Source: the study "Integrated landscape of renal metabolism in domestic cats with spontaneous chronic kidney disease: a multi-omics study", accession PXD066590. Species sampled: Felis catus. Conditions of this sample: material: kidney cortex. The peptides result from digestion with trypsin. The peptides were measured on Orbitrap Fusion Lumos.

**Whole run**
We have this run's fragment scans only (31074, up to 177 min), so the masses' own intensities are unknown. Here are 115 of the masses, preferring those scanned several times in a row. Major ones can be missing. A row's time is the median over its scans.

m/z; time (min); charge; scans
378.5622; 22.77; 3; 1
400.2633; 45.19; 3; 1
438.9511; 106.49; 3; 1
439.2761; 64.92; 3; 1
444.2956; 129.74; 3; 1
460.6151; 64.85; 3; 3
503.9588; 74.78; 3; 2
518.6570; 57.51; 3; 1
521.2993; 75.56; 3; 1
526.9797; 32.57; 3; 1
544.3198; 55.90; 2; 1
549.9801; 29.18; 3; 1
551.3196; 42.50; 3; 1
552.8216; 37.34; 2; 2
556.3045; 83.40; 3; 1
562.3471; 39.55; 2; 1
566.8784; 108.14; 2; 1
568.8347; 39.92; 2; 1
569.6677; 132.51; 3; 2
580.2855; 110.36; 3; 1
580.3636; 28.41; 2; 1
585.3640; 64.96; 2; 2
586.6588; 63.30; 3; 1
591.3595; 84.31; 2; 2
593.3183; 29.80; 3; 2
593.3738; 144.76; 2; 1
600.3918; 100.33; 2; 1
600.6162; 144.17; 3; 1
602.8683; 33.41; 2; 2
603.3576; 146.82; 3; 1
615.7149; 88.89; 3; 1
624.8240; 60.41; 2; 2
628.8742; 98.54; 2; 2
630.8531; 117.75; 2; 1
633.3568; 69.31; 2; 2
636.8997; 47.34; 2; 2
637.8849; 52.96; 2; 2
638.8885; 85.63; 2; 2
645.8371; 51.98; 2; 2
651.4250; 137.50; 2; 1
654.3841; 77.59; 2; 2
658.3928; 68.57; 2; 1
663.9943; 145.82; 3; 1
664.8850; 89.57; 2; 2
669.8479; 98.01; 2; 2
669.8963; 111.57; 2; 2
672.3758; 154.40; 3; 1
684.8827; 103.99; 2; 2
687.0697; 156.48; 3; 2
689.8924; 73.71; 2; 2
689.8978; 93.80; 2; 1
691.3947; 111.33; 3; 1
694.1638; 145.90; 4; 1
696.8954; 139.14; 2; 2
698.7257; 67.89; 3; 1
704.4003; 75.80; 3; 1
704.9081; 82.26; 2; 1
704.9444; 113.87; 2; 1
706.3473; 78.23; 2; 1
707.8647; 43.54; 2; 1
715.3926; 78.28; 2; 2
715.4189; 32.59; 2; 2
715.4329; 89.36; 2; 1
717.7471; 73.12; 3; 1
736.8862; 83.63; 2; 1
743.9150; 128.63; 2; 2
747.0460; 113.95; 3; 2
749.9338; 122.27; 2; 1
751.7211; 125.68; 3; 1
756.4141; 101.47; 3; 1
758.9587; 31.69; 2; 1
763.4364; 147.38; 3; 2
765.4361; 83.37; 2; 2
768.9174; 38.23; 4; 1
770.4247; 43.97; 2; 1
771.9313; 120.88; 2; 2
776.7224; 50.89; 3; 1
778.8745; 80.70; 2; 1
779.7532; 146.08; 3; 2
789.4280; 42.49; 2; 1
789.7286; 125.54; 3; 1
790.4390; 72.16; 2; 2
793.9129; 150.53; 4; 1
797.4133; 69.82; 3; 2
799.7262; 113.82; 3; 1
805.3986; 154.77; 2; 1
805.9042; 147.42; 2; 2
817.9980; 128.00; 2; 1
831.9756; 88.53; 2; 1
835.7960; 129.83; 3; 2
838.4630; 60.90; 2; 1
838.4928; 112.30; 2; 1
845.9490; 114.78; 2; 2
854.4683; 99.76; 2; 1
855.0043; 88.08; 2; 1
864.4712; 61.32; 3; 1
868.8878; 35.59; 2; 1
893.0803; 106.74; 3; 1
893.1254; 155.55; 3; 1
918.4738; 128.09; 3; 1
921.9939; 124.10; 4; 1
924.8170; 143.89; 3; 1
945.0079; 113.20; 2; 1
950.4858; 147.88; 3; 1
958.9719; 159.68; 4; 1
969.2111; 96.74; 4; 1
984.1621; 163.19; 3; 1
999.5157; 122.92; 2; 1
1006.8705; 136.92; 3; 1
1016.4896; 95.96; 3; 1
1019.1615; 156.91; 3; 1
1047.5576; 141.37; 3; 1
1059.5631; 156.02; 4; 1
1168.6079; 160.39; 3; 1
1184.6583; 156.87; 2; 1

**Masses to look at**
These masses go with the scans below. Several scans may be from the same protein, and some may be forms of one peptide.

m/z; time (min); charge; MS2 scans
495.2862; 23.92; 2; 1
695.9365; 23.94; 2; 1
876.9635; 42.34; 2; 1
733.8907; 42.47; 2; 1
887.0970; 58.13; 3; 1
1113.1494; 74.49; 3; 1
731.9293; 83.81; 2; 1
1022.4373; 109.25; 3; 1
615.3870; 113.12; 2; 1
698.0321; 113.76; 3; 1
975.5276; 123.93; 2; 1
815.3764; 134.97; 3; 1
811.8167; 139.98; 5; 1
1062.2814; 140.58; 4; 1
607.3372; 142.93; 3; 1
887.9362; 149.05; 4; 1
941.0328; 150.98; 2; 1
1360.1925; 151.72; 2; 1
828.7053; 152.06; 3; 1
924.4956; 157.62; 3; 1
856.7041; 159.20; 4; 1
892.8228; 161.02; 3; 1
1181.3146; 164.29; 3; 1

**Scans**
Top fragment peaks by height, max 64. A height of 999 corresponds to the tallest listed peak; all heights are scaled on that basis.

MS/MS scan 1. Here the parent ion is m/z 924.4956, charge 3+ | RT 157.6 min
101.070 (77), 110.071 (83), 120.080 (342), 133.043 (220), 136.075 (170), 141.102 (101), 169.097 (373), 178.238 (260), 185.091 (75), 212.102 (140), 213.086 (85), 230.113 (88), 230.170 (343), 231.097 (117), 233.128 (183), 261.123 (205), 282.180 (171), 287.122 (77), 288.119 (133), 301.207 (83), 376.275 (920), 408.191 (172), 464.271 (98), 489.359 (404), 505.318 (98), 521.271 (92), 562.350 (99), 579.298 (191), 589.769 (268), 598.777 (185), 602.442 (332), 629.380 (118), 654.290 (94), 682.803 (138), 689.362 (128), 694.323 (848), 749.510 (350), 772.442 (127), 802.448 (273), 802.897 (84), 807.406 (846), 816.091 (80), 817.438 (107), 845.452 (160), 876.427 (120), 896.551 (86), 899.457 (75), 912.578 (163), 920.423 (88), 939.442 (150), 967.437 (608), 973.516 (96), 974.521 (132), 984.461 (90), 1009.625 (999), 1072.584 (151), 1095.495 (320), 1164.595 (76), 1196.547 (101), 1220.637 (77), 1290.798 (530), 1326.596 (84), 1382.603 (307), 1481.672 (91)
Fragment matches:
ion	m/z
immonium Q	101.070
immonium F	120.080
immonium C(cam)	133.043
immonium Y	136.075
internal-PA-CO	141.102
internal-PA	169.097
internal-QT-H2O	212.102
internal-TE-H2O	213.086
internal-QT	230.113
tag ion	230.170
internal-TE	231.097
internal-PY-CO	233.128
internal-PY	261.123
internal-PAL	282.180
internal-TEG	288.119
b1	301.207
y1	376.275
internal-PYF	408.191
b2	464.271
y2	489.359
y6^2	505.318
internal-LPYF	521.271
b3	579.298
y3	602.442
internal-PALPYF	689.362
b4	694.323
y4	749.510
b5	807.406
y5	912.578
a6	939.442
b6	967.437
y15-NH3^2	974.521
y6	1009.625
b7	1095.495
b8	1196.547
y9	1290.798
b10	1382.603
b11	1481.672
First choice: [TMT6plex]-AYDDLC[Carbamidomethyl]QTEGVPALPYFLIK[TMT6plex] (prob. 0.99)

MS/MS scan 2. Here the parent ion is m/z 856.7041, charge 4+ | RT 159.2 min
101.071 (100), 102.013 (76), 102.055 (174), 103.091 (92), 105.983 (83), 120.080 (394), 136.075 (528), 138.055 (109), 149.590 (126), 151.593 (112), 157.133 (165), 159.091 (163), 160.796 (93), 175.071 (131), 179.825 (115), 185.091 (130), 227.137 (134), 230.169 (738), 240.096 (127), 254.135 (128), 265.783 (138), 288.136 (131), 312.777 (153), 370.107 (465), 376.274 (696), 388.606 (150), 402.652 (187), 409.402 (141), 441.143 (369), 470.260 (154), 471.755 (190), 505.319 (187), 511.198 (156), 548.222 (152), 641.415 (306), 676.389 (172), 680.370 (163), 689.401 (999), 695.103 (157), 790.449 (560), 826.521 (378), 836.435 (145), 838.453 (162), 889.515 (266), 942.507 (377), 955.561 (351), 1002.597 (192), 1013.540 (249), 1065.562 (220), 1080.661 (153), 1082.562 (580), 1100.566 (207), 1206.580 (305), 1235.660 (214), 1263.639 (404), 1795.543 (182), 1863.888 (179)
Fragment matches:
ion	m/z
immonium Q	101.071
immonium E	102.055
immonium Y	136.075
immonium W	159.091
internal-PS	185.091
tag ion	230.169
internal-TW	288.136
y1	376.274
y2	505.319
b4	641.415
y4	689.401
y5	790.449
y6	889.515
b7	942.507
y7	1002.597
b8	1013.540
b9-H2O	1082.562
b9	1100.566
b10	1263.639
First choice: [TMT6plex]-ILGQEGDASYLASEISTWDGVIVTPSEK[TMT6plex] (prob. 0.90)

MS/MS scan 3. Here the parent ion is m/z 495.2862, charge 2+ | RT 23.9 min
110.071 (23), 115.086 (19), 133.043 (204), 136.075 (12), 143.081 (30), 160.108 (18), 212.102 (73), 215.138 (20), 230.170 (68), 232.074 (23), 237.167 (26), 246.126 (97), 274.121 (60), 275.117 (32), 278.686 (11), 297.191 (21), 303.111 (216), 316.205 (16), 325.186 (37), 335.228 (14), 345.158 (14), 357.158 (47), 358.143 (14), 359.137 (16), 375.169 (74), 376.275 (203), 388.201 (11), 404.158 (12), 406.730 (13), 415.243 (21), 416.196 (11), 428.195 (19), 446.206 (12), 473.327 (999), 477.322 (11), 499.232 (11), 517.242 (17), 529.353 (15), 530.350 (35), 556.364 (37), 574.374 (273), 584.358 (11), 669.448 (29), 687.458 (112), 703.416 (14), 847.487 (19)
Fragment matches:
ion	m/z
a2	115.086
immonium C(cam)	133.043
b2	143.081
internal-LT	215.138
tag ion	230.170
internal-AC[Carbamidomethyl]	232.074
internal-C[Carbamidomethyl]L-CO	246.126
internal-C[Carbamidomethyl]L	274.121
a3	275.117
b3	303.111
y4-H2O^2	335.228
internal-AC[Carbamidomethyl]L	345.158
internal-C[Carbamidomethyl]LT-H2O	357.158
internal-C[Carbamidomethyl]LT	375.169
y1	376.275
a4	388.201
y5-H2O^2	415.243
b4	416.196
internal-AC[Carbamidomethyl]LT	446.206
y2	473.327
b5-H2O	499.232
b5	517.242
y3-H2O	556.364
y3	574.374
y4-H2O	669.448
y4	687.458
y5	847.487
First choice: AAC[Carbamidomethyl]LTPK[TMT6plex] (prob. 0.98)

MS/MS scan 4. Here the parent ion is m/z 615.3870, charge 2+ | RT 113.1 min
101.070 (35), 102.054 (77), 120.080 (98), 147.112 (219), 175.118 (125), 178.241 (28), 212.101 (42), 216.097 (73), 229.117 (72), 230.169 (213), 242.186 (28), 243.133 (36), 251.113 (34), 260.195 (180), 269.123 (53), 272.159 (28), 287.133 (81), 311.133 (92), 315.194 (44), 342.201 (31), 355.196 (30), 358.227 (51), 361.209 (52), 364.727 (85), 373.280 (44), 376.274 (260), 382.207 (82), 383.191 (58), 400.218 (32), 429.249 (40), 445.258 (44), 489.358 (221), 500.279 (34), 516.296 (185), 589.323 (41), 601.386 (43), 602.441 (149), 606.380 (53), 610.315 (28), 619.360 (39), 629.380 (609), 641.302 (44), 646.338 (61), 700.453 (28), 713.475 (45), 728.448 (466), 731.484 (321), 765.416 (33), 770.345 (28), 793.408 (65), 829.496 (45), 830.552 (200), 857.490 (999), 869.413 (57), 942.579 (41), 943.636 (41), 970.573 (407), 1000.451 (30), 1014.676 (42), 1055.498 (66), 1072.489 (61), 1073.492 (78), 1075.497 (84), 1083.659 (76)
Fragment matches:
ion	m/z
a1	101.070
immonium E	102.054
b2	216.097
tag ion	230.169
b3-H2O	269.123
internal-SAL	272.159
b3	287.133
internal-LVE	342.201
y1	376.274
b4-H2O	382.207
b4-NH3	383.191
b4	400.218
y2	489.358
y3	602.441
precursor-H2O^2	606.380
b6-H2O	610.315
y4-H2O	713.475
y4	731.484
y5	830.552
y6	943.636
y7	1014.676
First choice: QSALVELLK[TMT6plex] (prob. 0.99)

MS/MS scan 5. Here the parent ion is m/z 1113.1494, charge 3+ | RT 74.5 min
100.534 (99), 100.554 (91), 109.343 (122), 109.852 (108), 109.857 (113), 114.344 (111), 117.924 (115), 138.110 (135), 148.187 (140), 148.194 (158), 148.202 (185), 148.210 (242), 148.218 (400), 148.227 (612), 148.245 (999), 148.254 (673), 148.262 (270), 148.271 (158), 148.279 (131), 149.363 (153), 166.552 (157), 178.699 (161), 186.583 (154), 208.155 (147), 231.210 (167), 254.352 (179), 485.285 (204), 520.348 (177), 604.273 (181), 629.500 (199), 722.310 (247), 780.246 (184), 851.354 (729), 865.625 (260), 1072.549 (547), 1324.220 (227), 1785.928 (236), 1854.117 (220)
Fragment matches:
ion	m/z
y4	485.285
b4	722.310
b5	851.354
y10	1072.549
First choice: [TMT6plex]-C[Carbamidomethyl]TAC[Carbamidomethyl]EPGYTGQYC[Carbamidomethyl]EQC[Carbamidomethyl]APGYVGNPNVR (prob. 0.60)

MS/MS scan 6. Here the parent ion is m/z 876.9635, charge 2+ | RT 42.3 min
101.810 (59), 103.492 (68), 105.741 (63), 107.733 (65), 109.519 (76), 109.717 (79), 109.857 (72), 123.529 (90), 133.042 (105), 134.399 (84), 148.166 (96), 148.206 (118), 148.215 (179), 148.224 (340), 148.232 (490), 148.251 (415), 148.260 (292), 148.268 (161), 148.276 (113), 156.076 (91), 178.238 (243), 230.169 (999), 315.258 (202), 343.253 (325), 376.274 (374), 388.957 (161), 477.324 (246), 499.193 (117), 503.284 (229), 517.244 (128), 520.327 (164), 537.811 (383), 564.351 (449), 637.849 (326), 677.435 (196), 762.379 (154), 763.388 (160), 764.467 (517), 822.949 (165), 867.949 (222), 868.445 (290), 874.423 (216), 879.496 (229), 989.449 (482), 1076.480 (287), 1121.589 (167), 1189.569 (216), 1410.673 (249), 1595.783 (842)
Fragment matches:
ion	m/z
immonium C(cam)	133.042
tag ion	230.169
a1	315.258
b1	343.253
y1	376.274
y2	477.324
b2	503.284
y3	564.351
y4	677.435
y5	764.467
precursor-H2O^2	867.949
precursor-NH3^2	868.445
b5	874.423
y6	879.496
b6	989.449
b7	1076.480
y8	1121.589
b8	1189.569
y10	1410.673
First choice: [TMT6plex]-IC[Carbamidomethyl]ENQDSISTK[TMT6plex] (prob. 0.99)

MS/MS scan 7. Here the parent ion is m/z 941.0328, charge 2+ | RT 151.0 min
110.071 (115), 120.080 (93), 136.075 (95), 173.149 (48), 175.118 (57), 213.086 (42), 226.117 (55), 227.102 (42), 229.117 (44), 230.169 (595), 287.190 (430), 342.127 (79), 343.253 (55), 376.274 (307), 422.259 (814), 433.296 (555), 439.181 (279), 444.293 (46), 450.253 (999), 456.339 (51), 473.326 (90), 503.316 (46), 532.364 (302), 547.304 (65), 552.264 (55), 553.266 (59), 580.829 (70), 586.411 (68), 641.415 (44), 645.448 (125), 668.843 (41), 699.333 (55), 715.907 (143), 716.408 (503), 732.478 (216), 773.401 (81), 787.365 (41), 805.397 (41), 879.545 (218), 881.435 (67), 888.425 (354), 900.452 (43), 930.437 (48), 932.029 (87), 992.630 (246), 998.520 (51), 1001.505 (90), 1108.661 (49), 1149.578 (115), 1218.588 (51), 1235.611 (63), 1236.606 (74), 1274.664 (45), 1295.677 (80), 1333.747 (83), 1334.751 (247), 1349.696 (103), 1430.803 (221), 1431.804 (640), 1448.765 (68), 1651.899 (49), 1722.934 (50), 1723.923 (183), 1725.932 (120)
Fragment matches:
ion	m/z
immonium F	120.080
immonium Y	136.075
internal-PE	227.102
internal-DI	229.117
tag ion	230.169
b1	287.190
internal-PED	342.127
y1	376.274
a2	422.259
y2	433.296
internal-PPED	439.181
b2	450.253
y3	532.364
b3	547.304
internal-PPEDI	552.264
internal-PPEDI M+1	553.266
y4	645.448
internal-PPEDIF	699.333
y11^2	715.907
y11^2 M+1	716.408
y5	732.478
b5	773.401
y6	879.545
b6	888.425
y7	992.630
b7	1001.505
b9	1235.611
b9 M+1	1236.606
y10	1333.747
y10 M+1	1334.751
y11	1430.803
y11 M+1	1431.804
First choice: [TMT6plex]-GYPPEDIFSLVGK[TMT6plex] via the M+1 peak (prob. 0.99)

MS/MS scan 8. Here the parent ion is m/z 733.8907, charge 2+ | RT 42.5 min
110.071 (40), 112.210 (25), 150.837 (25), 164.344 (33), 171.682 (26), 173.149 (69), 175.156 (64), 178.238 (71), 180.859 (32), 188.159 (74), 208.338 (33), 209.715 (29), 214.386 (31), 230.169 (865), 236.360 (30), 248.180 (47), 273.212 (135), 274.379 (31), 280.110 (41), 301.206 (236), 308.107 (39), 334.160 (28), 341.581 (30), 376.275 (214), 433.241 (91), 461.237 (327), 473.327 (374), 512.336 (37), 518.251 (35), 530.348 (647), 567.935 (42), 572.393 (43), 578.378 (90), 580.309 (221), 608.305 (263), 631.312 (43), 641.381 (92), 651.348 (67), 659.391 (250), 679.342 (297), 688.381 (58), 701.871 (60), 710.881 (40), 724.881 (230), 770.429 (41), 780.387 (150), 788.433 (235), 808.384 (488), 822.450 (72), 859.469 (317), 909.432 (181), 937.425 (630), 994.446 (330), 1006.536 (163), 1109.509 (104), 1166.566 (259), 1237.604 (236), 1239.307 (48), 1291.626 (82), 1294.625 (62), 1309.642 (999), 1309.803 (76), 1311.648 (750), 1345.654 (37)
Fragment matches:
ion	m/z
tag ion	230.169
a1	273.212
internal-C[Carbamidomethyl]F-CO	280.110
b1	301.206
internal-C[Carbamidomethyl]F	308.107
y1	376.275
a2	433.241
b2	461.237
y2	473.327
y3-H2O	512.336
y3	530.348
a3	580.309
b3	608.305
y4-H2O	641.381
a4	651.348
y4	659.391
b4	679.342
precursor-H2O^2	724.881
y5-H2O	770.429
a5	780.387
y5	788.433
b5	808.384
y6	859.469
a6	909.432
b6	937.425
b7	994.446
y7	1006.536
y8	1166.566
First choice: [TMT6plex]-AC[Carbamidomethyl]FAEEGPK[TMT6plex] (prob. 0.99)

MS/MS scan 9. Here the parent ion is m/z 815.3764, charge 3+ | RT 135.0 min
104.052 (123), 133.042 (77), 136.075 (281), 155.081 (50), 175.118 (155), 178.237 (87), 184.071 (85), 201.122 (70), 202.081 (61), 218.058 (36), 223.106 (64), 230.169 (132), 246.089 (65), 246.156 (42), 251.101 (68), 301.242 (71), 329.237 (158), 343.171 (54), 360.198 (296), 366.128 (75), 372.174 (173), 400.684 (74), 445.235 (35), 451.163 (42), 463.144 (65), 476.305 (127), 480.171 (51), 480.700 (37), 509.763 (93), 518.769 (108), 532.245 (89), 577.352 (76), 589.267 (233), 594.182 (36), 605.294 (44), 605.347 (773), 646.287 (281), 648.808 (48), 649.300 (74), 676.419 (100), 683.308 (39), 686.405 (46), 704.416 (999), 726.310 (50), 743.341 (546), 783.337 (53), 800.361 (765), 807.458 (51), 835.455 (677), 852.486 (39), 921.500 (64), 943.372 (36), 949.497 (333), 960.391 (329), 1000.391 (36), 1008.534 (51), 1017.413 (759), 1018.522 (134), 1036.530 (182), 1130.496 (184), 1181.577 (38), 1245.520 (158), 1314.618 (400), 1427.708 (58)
Fragment matches:
ion	m/z
immonium M	104.052
immonium C(cam)	133.042
immonium Y	136.075
internal-GP	155.081
y1	175.118
internal-NS-H2O	184.071
internal-NS	202.081
internal-GC[Carbamidomethyl]	218.058
internal-SY-CO	223.106
tag ion	230.169
internal-MN	246.089
y2	246.156
internal-SY	251.101
a1	301.242
b1	329.237
y3-NH3	343.171
y3	360.198
internal-SYD	366.128
y8^2	372.174
y9^2	400.684
b2	476.305
internal-NSYD	480.171
y10^2	480.700
y5	532.245
a3	577.352
y6	589.267
b3	605.347
y7	646.287
a4	676.419
b4-H2O	686.405
b4	704.416
y8-NH3	726.310
y8	743.341
y9-NH3	783.337
y9	800.361
a5	807.458
b5	835.455
a6	921.500
y10-NH3	943.372
b6	949.497
y10	960.391
y11-NH3	1000.391
a7	1008.534
y11	1017.413
b7-H2O	1018.522
b7	1036.530
y12	1130.496
b8-H2O	1181.577
y13	1245.520
b9	1314.618
b10	1427.708
First choice: [TMT6plex]-VFEVMNSYDLGC[Carbamidomethyl]GPGGGDNAR (prob. 0.99)

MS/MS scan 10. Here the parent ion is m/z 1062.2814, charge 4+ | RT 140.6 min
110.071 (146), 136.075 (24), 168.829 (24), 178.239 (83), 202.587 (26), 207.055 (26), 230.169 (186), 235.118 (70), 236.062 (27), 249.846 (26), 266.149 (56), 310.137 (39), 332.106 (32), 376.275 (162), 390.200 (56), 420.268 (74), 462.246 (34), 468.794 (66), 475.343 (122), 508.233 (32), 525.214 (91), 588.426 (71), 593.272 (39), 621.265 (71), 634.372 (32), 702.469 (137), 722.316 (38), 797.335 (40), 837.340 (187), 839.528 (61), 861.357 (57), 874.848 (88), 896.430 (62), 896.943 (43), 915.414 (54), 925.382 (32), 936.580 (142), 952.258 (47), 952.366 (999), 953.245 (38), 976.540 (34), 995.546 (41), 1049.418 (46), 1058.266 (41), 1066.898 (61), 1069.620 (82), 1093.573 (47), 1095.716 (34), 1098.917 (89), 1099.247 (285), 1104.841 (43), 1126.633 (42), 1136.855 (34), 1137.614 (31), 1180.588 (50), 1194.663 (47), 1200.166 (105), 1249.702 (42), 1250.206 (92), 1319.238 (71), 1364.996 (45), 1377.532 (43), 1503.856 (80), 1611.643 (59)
Fragment matches:
ion	m/z
immonium H	110.071
immonium Y	136.075
tag ion	230.169
internal-PH	235.118
internal-PPA	266.149
internal-DPP	310.137
internal-TDD	332.106
y1	376.275
b1	390.200
y5^2	420.268
internal-PHNL	462.246
y6^2	468.794
y2	475.343
y3	588.426
a3	593.272
b3	621.265
internal-EFK[TMT6plex]	634.372
y4	702.469
b4	722.316
b5	837.340
y5	839.528
b13^2	874.848
y6	936.580
b6	952.366
b7	1049.418
y24^3	1098.917
y24^3 M+1	1099.247
y15^2	1126.633
y8	1194.663
y16^2	1200.166
y17^2	1249.702
y17^2 M+1	1250.206
b10	1377.532
y11	1503.856
b12	1611.643
First choice: [TMT6plex]-C[Carbamidomethyl]C[Carbamidomethyl]ATDDPPAC[Carbamidomethyl]YAHVFDEFK[TMT6plex]PLVEEPHNLVK[TMT6plex] (prob. 0.99)

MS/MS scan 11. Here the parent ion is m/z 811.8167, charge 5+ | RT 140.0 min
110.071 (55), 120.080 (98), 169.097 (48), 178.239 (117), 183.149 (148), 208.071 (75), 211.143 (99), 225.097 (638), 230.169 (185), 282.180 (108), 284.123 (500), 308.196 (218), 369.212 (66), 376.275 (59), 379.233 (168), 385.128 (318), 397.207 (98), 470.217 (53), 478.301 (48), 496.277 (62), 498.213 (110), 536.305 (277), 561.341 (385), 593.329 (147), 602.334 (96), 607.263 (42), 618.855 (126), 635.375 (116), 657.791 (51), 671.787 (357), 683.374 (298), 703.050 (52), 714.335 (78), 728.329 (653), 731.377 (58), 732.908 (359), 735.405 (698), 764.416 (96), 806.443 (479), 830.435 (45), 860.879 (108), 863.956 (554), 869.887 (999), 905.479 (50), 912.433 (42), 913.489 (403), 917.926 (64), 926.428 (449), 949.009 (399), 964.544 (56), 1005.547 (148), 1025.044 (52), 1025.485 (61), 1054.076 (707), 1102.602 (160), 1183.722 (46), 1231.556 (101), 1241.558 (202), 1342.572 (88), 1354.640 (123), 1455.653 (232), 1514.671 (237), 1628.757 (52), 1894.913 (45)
Fragment matches:
ion	m/z
immonium H	110.071
immonium F	120.080
internal-PA	169.097
internal-LP-CO	183.149
internal-LP	211.143
b2	225.097
tag ion	230.169
internal-LPA	282.180
b5-H2O^2	284.123
internal-LPP	308.196
y1	376.275
internal-PPLA	379.233
b3	385.128
internal-LPAD	397.207
a4	470.217
internal-PPLAV	478.301
internal-PLAVD	496.277
b4	498.213
y2	536.305
y5^2	561.341
internal-PPLAVD	593.329
internal-EDK[TMT6plex]	602.334
b10^2	607.263
y6^2	618.855
y3	635.375
b11^2	671.787
y7^2	683.374
y14^3	703.050
b12^2	728.329
internal-EDK[TMT6plex]E	731.377
y8^2	732.908
y15^3	735.405
y4	764.416
y9^2	806.443
b15-H2O^2	860.879
y10^2	863.956
b15^2	869.887
y11^2	913.489
b16^2	926.428
y12^2	949.009
y13^2	1005.547
y14^2	1054.076
y15^2	1102.602
b11	1342.572
b12	1455.653
First choice: SHC[Carbamidomethyl]ISEVERDELPADLPPLAVDFVEDK[TMT6plex]EVC[Carbamidomethyl]K[TMT6plex] (prob. 0.99)

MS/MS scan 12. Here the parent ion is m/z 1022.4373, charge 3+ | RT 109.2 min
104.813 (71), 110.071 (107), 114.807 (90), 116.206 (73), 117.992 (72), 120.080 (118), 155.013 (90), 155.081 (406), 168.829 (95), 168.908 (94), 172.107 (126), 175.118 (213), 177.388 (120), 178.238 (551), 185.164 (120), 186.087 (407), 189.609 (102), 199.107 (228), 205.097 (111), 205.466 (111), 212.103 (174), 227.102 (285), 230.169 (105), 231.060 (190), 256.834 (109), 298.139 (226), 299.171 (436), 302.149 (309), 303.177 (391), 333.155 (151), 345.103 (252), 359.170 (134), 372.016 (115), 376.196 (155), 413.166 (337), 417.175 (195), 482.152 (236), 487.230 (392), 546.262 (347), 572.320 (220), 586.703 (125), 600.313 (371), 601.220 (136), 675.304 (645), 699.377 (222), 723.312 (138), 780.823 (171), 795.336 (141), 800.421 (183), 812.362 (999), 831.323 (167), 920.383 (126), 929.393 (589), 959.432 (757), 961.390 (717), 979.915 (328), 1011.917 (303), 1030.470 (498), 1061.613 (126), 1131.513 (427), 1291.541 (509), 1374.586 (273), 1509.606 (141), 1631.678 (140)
Fragment matches:
ion	m/z
immonium H	110.071
immonium F	120.080
internal-PG	155.081
y1	175.118
internal-GQ	186.087
internal-TP	199.107
internal-GF	205.097
internal-NP	212.103
internal-PE	227.102
b2	231.060
internal-PEA	298.139
internal-GQL	299.171
internal-PGF	302.149
y2	303.177
internal-FGQ	333.155
b3	345.103
internal-PGFG	359.170
internal-PEAD	413.166
b5-NH3	482.152
internal-PGFGQ	487.230
y4	546.262
internal-PGFGQL	600.313
y5	675.304
y6-NH3	795.336
y6	812.362
b8	831.323
y16-CH4SO^2	929.393
y7	959.432
y16^2	961.390
y17-CH4SO^2	979.915
y17^2	1011.917
y8	1030.470
y9	1131.513
y10	1291.541
y11-CH4SO	1374.586
y12	1509.606
y14-CH4SO	1631.678
First choice: DDNPGFGQLVTPEADAM[Oxidation]C[Carbamidomethyl]TAFHENEQR (prob. 0.98)

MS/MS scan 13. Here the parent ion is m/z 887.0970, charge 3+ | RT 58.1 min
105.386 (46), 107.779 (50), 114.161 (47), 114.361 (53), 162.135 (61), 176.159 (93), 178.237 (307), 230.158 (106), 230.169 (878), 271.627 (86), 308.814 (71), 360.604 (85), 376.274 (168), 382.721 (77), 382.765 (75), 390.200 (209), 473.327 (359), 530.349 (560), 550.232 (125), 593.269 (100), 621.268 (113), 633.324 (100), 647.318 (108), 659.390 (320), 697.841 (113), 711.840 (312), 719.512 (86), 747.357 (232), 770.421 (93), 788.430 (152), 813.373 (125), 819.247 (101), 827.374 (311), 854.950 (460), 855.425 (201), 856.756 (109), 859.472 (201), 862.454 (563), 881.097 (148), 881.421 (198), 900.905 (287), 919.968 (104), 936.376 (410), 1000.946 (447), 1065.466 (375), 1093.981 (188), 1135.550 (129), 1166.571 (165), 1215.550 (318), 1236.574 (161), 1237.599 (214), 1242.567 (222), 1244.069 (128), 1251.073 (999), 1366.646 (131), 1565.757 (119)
Compared with scan 8, this peptide measures about 1192.50 Da heavier. Shared peaks include scan 8's y1, y2, y3, y4, y5, y6 and y8.
Fragment matches:
ion	m/z
tag ion	230.169
y1	376.274
b1	390.200
y2	473.327
y3	530.349
b2	550.232
a3	593.269
b3	621.268
b7^2	647.318
y4	659.390
b8^2	711.840
b9^2	747.357
y5-H2O	770.421
y5	788.430
b10^2	827.374
y6	859.472
y11^2	862.454
precursor-H2O^3	881.097
precursor-NH3^3	881.421
b11^2	900.905
y12^2	919.968
b6	936.376
b13^2	1000.946
b14^2	1065.466
b15^2	1093.981
y16^2	1135.550
y8	1166.571
y9	1237.599
y10	1366.646
First choice: [TMT6plex]-C[Carbamidomethyl]C[Carbamidomethyl]AAEDK[TMT6plex]EAC[Carbamidomethyl]FAEEGPK[TMT6plex] (prob. 0.99)

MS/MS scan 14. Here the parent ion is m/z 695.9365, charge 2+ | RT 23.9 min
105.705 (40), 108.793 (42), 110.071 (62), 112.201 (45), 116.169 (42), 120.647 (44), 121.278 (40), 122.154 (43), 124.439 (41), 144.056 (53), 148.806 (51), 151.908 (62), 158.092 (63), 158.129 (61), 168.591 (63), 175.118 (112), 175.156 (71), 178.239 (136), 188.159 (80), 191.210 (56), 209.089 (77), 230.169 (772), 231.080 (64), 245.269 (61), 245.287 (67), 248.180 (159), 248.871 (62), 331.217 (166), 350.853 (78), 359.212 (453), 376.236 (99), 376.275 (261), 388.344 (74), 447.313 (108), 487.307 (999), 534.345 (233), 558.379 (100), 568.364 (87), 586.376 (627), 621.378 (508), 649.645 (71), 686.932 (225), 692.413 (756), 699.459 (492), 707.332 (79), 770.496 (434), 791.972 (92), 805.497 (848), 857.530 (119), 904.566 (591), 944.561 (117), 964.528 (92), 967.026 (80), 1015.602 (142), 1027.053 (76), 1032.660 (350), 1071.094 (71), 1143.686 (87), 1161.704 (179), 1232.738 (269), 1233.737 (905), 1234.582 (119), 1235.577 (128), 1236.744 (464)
Fragment matches:
ion	m/z
tag ion	230.169
y1	376.275
y2	447.313
b2	487.307
y3	534.345
a3	558.379
b3-H2O	568.364
b3	586.376
y4	621.378
precursor-H2O^2	686.932
y5	692.413
b4	699.459
b5	770.496
y6	805.497
b6	857.530
y7	904.566
b7	944.561
b8	1015.602
First choice: EK[TMT6plex]VLASSAK[TMT6plex] (prob. 0.98)

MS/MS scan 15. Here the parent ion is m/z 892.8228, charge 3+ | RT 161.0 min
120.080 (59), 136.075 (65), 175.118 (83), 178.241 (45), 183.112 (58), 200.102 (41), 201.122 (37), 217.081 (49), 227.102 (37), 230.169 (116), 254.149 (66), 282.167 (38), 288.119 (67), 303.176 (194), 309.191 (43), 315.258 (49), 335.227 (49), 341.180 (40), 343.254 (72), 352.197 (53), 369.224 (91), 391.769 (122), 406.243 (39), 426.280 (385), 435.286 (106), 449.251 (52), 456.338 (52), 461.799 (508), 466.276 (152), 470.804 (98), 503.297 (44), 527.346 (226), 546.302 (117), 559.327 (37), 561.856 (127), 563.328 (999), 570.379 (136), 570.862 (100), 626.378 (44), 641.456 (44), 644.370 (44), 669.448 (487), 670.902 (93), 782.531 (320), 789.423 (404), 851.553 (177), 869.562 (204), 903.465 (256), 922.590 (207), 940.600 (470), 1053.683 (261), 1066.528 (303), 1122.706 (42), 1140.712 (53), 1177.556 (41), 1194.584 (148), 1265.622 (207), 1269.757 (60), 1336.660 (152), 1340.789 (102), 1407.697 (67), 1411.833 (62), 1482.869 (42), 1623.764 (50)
Fragment matches:
ion	m/z
immonium Y	136.075
y1	175.118
internal-IS-H2O	183.112
internal-AQ	200.102
internal-IS	201.122
internal-SE	217.081
internal-PE	227.102
tag ion	230.169
y5^2	282.167
internal-SEA	288.119
a1	315.258
b1	343.254
y3-NH3	352.197
y3	369.224
y4-NH3	449.251
b2	456.338
y4	466.276
y5-NH3	546.302
y5	563.328
b4	570.379
a5	641.456
b5	669.448
b6	782.531
y7	789.423
b7-H2O	851.553
b7	869.562
y8	903.465
b8-H2O	922.590
b8	940.600
b9	1053.683
y9	1066.528
b10-H2O	1122.706
b10	1140.712
y10-NH3	1177.556
y10	1194.584
y11	1265.622
b11	1269.757
y12	1336.660
b12	1340.789
y13	1407.697
b13	1411.833
b14	1482.869
y15	1623.764
First choice: [TMT6plex]-ILGGVISAISEAAAQYNPEPPPPR (prob. 0.99)

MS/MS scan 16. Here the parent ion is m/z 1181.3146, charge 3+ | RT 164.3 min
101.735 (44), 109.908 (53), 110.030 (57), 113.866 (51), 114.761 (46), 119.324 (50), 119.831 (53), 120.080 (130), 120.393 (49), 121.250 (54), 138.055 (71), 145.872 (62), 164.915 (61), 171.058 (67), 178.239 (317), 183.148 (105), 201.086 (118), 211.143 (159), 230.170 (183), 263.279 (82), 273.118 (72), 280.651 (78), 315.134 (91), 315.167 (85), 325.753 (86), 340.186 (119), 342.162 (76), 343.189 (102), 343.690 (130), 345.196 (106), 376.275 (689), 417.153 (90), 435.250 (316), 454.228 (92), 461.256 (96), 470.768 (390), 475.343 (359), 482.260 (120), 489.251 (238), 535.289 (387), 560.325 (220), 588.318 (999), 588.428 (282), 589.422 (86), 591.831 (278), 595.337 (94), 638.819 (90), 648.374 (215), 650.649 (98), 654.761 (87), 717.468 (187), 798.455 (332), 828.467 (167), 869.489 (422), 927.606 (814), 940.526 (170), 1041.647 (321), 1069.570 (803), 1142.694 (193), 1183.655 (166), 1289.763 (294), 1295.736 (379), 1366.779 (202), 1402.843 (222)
Fragment matches:
ion	m/z
immonium F	120.080
internal-PL-CO	183.148
internal-AE	201.086
internal-PL	211.143
tag ion	230.170
internal-GSQ	273.118
internal-SQV	315.167
internal-PLE	340.186
b1	345.196
y1	376.275
internal-NPLE	454.228
a3	461.256
y2	475.343
internal-PLAAE	482.260
b3	489.251
a4	560.325
b4	588.318
y3	588.428
y4	717.468
b6	798.455
b7	869.489
y6	927.606
b8	940.526
y7	1041.647
b9	1069.570
y8	1142.694
y9	1289.763
b11	1295.736
b12	1366.779
y10	1402.843
First choice: [TMT6plex]-DGSVPLAAEILAGGC[Carbamidomethyl]AGGSQVIFTNPLEIVK[TMT6plex] (prob. 0.99)

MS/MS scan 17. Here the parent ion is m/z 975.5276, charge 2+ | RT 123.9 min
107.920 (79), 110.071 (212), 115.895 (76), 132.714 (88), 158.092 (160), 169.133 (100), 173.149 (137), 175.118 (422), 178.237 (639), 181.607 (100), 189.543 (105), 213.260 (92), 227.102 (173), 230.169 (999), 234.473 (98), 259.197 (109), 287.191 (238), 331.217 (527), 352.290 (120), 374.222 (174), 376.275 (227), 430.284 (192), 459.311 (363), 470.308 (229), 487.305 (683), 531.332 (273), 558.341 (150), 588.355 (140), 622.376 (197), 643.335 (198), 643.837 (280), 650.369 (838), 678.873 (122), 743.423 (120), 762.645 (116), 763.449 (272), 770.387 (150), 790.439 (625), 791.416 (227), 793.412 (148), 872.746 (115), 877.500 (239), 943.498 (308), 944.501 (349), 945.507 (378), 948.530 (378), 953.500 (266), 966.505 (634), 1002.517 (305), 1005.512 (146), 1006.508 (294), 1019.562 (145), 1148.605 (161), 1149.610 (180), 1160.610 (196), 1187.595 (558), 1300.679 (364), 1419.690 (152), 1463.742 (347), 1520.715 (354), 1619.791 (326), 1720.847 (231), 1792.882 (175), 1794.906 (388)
Fragment matches:
ion	m/z
y1-NH3	158.092
y1	175.118
tag ion	230.169
a1	259.197
b1	287.191
b2	374.222
a3	459.311
b3	487.305
a4	622.376
b4	650.369
b5	763.449
y8	790.439
b7	877.500
b8	948.530
y10	1002.517
b10	1160.610
y13	1187.595
y14	1300.679
y15	1463.742
First choice: [TMT6plex]-GSIYIGGAPDVSTLTGGR (prob. 0.99)

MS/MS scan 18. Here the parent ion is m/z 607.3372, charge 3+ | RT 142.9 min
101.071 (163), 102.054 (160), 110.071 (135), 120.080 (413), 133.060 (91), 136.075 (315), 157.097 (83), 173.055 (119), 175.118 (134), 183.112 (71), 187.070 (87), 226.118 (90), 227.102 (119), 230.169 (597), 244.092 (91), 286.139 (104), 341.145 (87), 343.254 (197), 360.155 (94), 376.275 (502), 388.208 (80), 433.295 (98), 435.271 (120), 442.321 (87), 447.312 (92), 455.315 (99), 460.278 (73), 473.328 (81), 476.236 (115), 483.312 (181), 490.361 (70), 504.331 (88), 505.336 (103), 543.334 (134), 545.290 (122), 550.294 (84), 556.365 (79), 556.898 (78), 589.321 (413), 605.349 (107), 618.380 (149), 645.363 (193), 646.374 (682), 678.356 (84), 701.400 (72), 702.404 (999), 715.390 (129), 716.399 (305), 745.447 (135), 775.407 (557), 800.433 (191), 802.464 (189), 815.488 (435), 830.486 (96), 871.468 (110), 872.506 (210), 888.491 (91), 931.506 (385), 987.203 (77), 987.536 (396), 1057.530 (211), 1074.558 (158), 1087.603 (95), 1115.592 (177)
Fragment matches:
ion	m/z
immonium Q	101.071
immonium E	102.054
immonium F	120.080
immonium Y	136.075
y1	175.118
tag ion	230.169
internal-VGE	286.139
internal-PQD	341.145
y6^2	388.208
y3	435.271
a3	455.315
b3	483.312
y4	550.294
a4	618.380
b4	646.374
y5	678.356
b5	745.447
y6	775.407
b6	802.464
y7-NH3	871.468
y7	888.491
b7	931.506
y9-NH3	1057.530
y9	1074.558
First choice: [TMT6plex]-GPVYVGELPQDFLR via the M+1 peak (prob. 0.99)

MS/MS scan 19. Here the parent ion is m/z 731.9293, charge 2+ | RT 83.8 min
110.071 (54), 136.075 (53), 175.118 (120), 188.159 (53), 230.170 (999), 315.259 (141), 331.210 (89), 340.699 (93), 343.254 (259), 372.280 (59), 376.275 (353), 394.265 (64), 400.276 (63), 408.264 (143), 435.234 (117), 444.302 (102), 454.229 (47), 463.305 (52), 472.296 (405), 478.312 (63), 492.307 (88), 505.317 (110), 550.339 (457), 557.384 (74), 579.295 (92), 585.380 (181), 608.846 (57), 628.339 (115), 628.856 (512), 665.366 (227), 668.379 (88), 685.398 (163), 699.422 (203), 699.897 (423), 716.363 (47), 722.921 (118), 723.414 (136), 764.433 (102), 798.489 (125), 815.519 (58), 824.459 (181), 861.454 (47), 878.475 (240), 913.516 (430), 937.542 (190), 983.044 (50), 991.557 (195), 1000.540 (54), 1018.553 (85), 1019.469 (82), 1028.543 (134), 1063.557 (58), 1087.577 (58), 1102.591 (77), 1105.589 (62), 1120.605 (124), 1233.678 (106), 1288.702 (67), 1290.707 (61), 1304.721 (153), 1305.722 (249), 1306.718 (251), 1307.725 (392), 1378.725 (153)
Fragment matches:
ion	m/z
tag ion	230.170
a1	315.259
b1	343.254
y1	376.275
a2	444.302
y2	463.305
b2	472.296
y3	550.339
a3	557.384
b3	585.380
y4	665.366
b4	699.422
precursor-H2O^2	722.921
precursor-NH3^2	723.414
y5	764.433
b5	798.489
y6-NH3	861.454
y6	878.475
b6	913.516
y7	991.557
b7	1000.540
b8	1087.577
y8-H2O	1102.591
y8	1120.605
First choice: [TMT6plex]-LELNVDSSK[TMT6plex] (prob. 0.99)

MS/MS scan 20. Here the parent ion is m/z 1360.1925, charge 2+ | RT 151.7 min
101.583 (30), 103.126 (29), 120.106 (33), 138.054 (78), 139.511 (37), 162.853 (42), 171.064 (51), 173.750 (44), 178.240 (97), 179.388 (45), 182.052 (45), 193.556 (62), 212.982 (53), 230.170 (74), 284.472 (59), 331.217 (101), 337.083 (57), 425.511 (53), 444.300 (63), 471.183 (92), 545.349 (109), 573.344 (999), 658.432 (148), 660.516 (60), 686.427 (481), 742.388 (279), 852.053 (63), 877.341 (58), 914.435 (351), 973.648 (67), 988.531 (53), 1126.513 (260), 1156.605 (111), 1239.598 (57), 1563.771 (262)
Fragment matches:
ion	m/z
tag ion	230.170
b1	331.217
b2	444.300
internal-PGNSD	471.183
a3	545.349
b3	573.344
a4	658.432
b4	686.427
y6	742.388
y8	914.435
y10	1126.513
b9	1156.605
y11	1239.598
y14	1563.771
First choice: [TMT6plex]-TLEIPGNSDPNIIPDGDFSSFVR (prob. 0.90)

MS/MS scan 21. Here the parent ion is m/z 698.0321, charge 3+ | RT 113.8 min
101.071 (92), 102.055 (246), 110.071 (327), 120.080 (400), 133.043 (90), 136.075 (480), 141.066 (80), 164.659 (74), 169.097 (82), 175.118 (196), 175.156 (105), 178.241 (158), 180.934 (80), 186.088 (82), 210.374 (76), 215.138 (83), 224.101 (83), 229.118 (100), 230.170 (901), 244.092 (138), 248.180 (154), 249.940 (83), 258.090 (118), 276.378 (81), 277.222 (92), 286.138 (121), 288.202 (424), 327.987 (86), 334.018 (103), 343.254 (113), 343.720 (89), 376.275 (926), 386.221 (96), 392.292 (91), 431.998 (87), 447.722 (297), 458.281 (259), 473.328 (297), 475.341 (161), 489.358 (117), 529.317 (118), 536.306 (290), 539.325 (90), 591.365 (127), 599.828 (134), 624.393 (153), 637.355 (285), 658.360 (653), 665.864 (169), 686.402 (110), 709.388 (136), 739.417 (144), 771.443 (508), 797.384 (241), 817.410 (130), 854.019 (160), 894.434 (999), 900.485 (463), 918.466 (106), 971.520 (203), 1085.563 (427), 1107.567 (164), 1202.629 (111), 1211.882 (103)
Fragment matches:
ion	m/z
immonium E	102.055
immonium C(cam)	133.043
internal-AN	186.088
tag ion	230.170
internal-PC[Carbamidomethyl]	258.090
y1	376.275
y5^2	447.722
b2	458.281
b3	529.317
y2	536.306
y3	637.355
b4	658.360
b5	771.443
y4	797.384
y5	894.434
b6	900.485
b7	971.520
b8	1085.563
First choice: [TMT6plex]-EVAELEANLPC[Carbamidomethyl]TC[Carbamidomethyl]K[TMT6plex] (prob. 0.99)

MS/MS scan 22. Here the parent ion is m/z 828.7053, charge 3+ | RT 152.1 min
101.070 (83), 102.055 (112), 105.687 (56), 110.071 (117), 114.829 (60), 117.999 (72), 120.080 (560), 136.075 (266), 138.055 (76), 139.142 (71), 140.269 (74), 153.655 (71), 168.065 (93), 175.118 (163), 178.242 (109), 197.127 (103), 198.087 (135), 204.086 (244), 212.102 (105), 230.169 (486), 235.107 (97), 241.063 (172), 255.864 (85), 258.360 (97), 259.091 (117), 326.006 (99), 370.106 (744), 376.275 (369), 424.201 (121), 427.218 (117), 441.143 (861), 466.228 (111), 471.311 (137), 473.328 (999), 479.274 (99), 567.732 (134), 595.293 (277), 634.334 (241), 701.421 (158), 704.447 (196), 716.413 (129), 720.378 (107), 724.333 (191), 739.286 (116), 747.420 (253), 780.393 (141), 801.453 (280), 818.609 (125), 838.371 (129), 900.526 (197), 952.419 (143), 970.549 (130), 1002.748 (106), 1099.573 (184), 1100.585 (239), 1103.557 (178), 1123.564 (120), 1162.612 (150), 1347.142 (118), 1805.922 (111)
Fragment matches:
ion	m/z
immonium E	102.055
immonium F	120.080
immonium Y	136.075
y1	175.118
tag ion	230.169
b3	595.293
y5	634.334
b4	724.333
y6	747.420
b6	838.371
b7	952.419
y9	1123.564
First choice: [TMT6plex]-YSDEGGNM[Oxidation]DFDNFISC[Carbamidomethyl]LVR (prob. 0.90)

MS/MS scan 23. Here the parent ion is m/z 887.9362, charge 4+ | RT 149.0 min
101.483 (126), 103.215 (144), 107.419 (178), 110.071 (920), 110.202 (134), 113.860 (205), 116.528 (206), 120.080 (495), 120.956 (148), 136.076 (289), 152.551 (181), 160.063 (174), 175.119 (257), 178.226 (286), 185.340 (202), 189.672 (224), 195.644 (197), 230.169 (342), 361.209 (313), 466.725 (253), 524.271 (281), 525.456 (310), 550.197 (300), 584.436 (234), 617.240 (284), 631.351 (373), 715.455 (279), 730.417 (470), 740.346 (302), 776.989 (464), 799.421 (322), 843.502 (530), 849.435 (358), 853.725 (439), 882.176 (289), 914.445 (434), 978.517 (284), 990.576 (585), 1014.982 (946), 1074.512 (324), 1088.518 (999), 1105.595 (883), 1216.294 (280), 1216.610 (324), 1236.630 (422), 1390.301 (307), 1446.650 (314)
Fragment matches:
ion	m/z
immonium H	110.071
immonium F	120.080
immonium Y	136.076
y1	175.119
tag ion	230.169
b1	361.209
b2	524.271
y6	631.351
y7	730.417
b9^2	799.421
y8	843.502
b5	849.435
b17^3	853.725
b11^2	914.445
y9	990.576
b13^2	1014.982
b14^2	1088.518
y10	1105.595
y11	1236.630
First choice: [TMT6plex]-MYPIDFEK[TMT6plex]DDDSNFHMDFIVAASNLR (prob. 0.99)

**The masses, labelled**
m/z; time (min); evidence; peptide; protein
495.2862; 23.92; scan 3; AAC[Carbamidomethyl]LTPK[TMT6plex]; ALB
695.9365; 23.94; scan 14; EK[TMT6plex]VLASSAK[TMT6plex]; ALB
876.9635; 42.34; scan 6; [TMT6plex]-IC[Carbamidomethyl]ENQDSISTK[TMT6plex]; ALB
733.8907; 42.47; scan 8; [TMT6plex]-AC[Carbamidomethyl]FAEEGPK[TMT6plex]; ALB
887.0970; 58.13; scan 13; [TMT6plex]-C[Carbamidomethyl]C[Carbamidomethyl]AAEDK[TMT6plex]EAC[Carbamidomethyl]FAEEGPK[TMT6plex]; ALB
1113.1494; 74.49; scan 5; [TMT6plex]-C[Carbamidomethyl]TAC[Carbamidomethyl]EPGYTGQYC[Carbamidomethyl]EQC[Carbamidomethyl]APGYVGNPNVR (uncertain); HSPG2, if the peptide is right
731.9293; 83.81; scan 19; [TMT6plex]-LELNVDSSK[TMT6plex]; C4a anaphylatoxin (A0ABI7YU38)
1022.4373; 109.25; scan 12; DDNPGFGQLVTPEADAM[Oxidation]C[Carbamidomethyl]TAFHENEQR; ALB
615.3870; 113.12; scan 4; QSALVELLK[TMT6plex]; ALB
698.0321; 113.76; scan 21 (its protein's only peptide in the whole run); [TMT6plex]-EVAELEANLPC[Carbamidomethyl]TC[Carbamidomethyl]K[TMT6plex]; UBE2F (rests on one peptide)
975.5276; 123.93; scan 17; [TMT6plex]-GSIYIGGAPDVSTLTGGR; HSPG2
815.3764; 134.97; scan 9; [TMT6plex]-VFEVMNSYDLGC[Carbamidomethyl]GPGGGDNAR; C4a anaphylatoxin (A0ABI7YU38)
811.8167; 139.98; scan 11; SHC[Carbamidomethyl]ISEVERDELPADLPPLAVDFVEDK[TMT6plex]EVC[Carbamidomethyl]K[TMT6plex]; ALB
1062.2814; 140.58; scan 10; [TMT6plex]-C[Carbamidomethyl]C[Carbamidomethyl]ATDDPPAC[Carbamidomethyl]YAHVFDEFK[TMT6plex]PLVEEPHNLVK[TMT6plex]; ALB
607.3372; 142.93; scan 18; [TMT6plex]-GPVYVGELPQDFLR via the M+1 peak; TOLLIP
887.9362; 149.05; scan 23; [TMT6plex]-MYPIDFEK[TMT6plex]DDDSNFHMDFIVAASNLR; UBA1
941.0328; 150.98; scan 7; [TMT6plex]-GYPPEDIFSLVGK[TMT6plex] via the M+1 peak; NANS
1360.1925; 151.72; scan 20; [TMT6plex]-TLEIPGNSDPNIIPDGDFSSFVR; C4a anaphylatoxin (A0ABI7YU38)
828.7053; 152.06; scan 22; [TMT6plex]-YSDEGGNM[Oxidation]DFDNFISC[Carbamidomethyl]LVR; PCYOX1
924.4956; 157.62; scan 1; [TMT6plex]-AYDDLC[Carbamidomethyl]QTEGVPALPYFLIK[TMT6plex]; CPT2
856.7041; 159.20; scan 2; [TMT6plex]-ILGQEGDASYLASEISTWDGVIVTPSEK[TMT6plex]; ILF2
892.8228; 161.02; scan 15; [TMT6plex]-ILGGVISAISEAAAQYNPEPPPPR; PCYOX1
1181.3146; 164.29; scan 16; [TMT6plex]-DGSVPLAAEILAGGC[Carbamidomethyl]AGGSQVIFTNPLEIVK[TMT6plex]; SLC25A13

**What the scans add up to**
- Scans 3, 4, 6, 8, 10, 11, 12, 13 and 14: 9 peptides of Albumin (ALB, P49064). These scans cover residues 131-157, 199-205, 211-219, 288-298, 311-341, 384-413, 550-558 and 582-598 of its 608 residues.
- Scans 9, 19 and 20: 3 peptides of C4a anaphylatoxin (A0ABI7YU38). These scans cover residues 675-683, 728-748 and 1061-1083 of its 1848 residues.
- Scans 15 and 22: 2 peptides of EF-hand domain-containing protein (PCYOX1, A0ABI7ZTT2). These scans cover residues 87-110 and 243-261 of its 294 residues.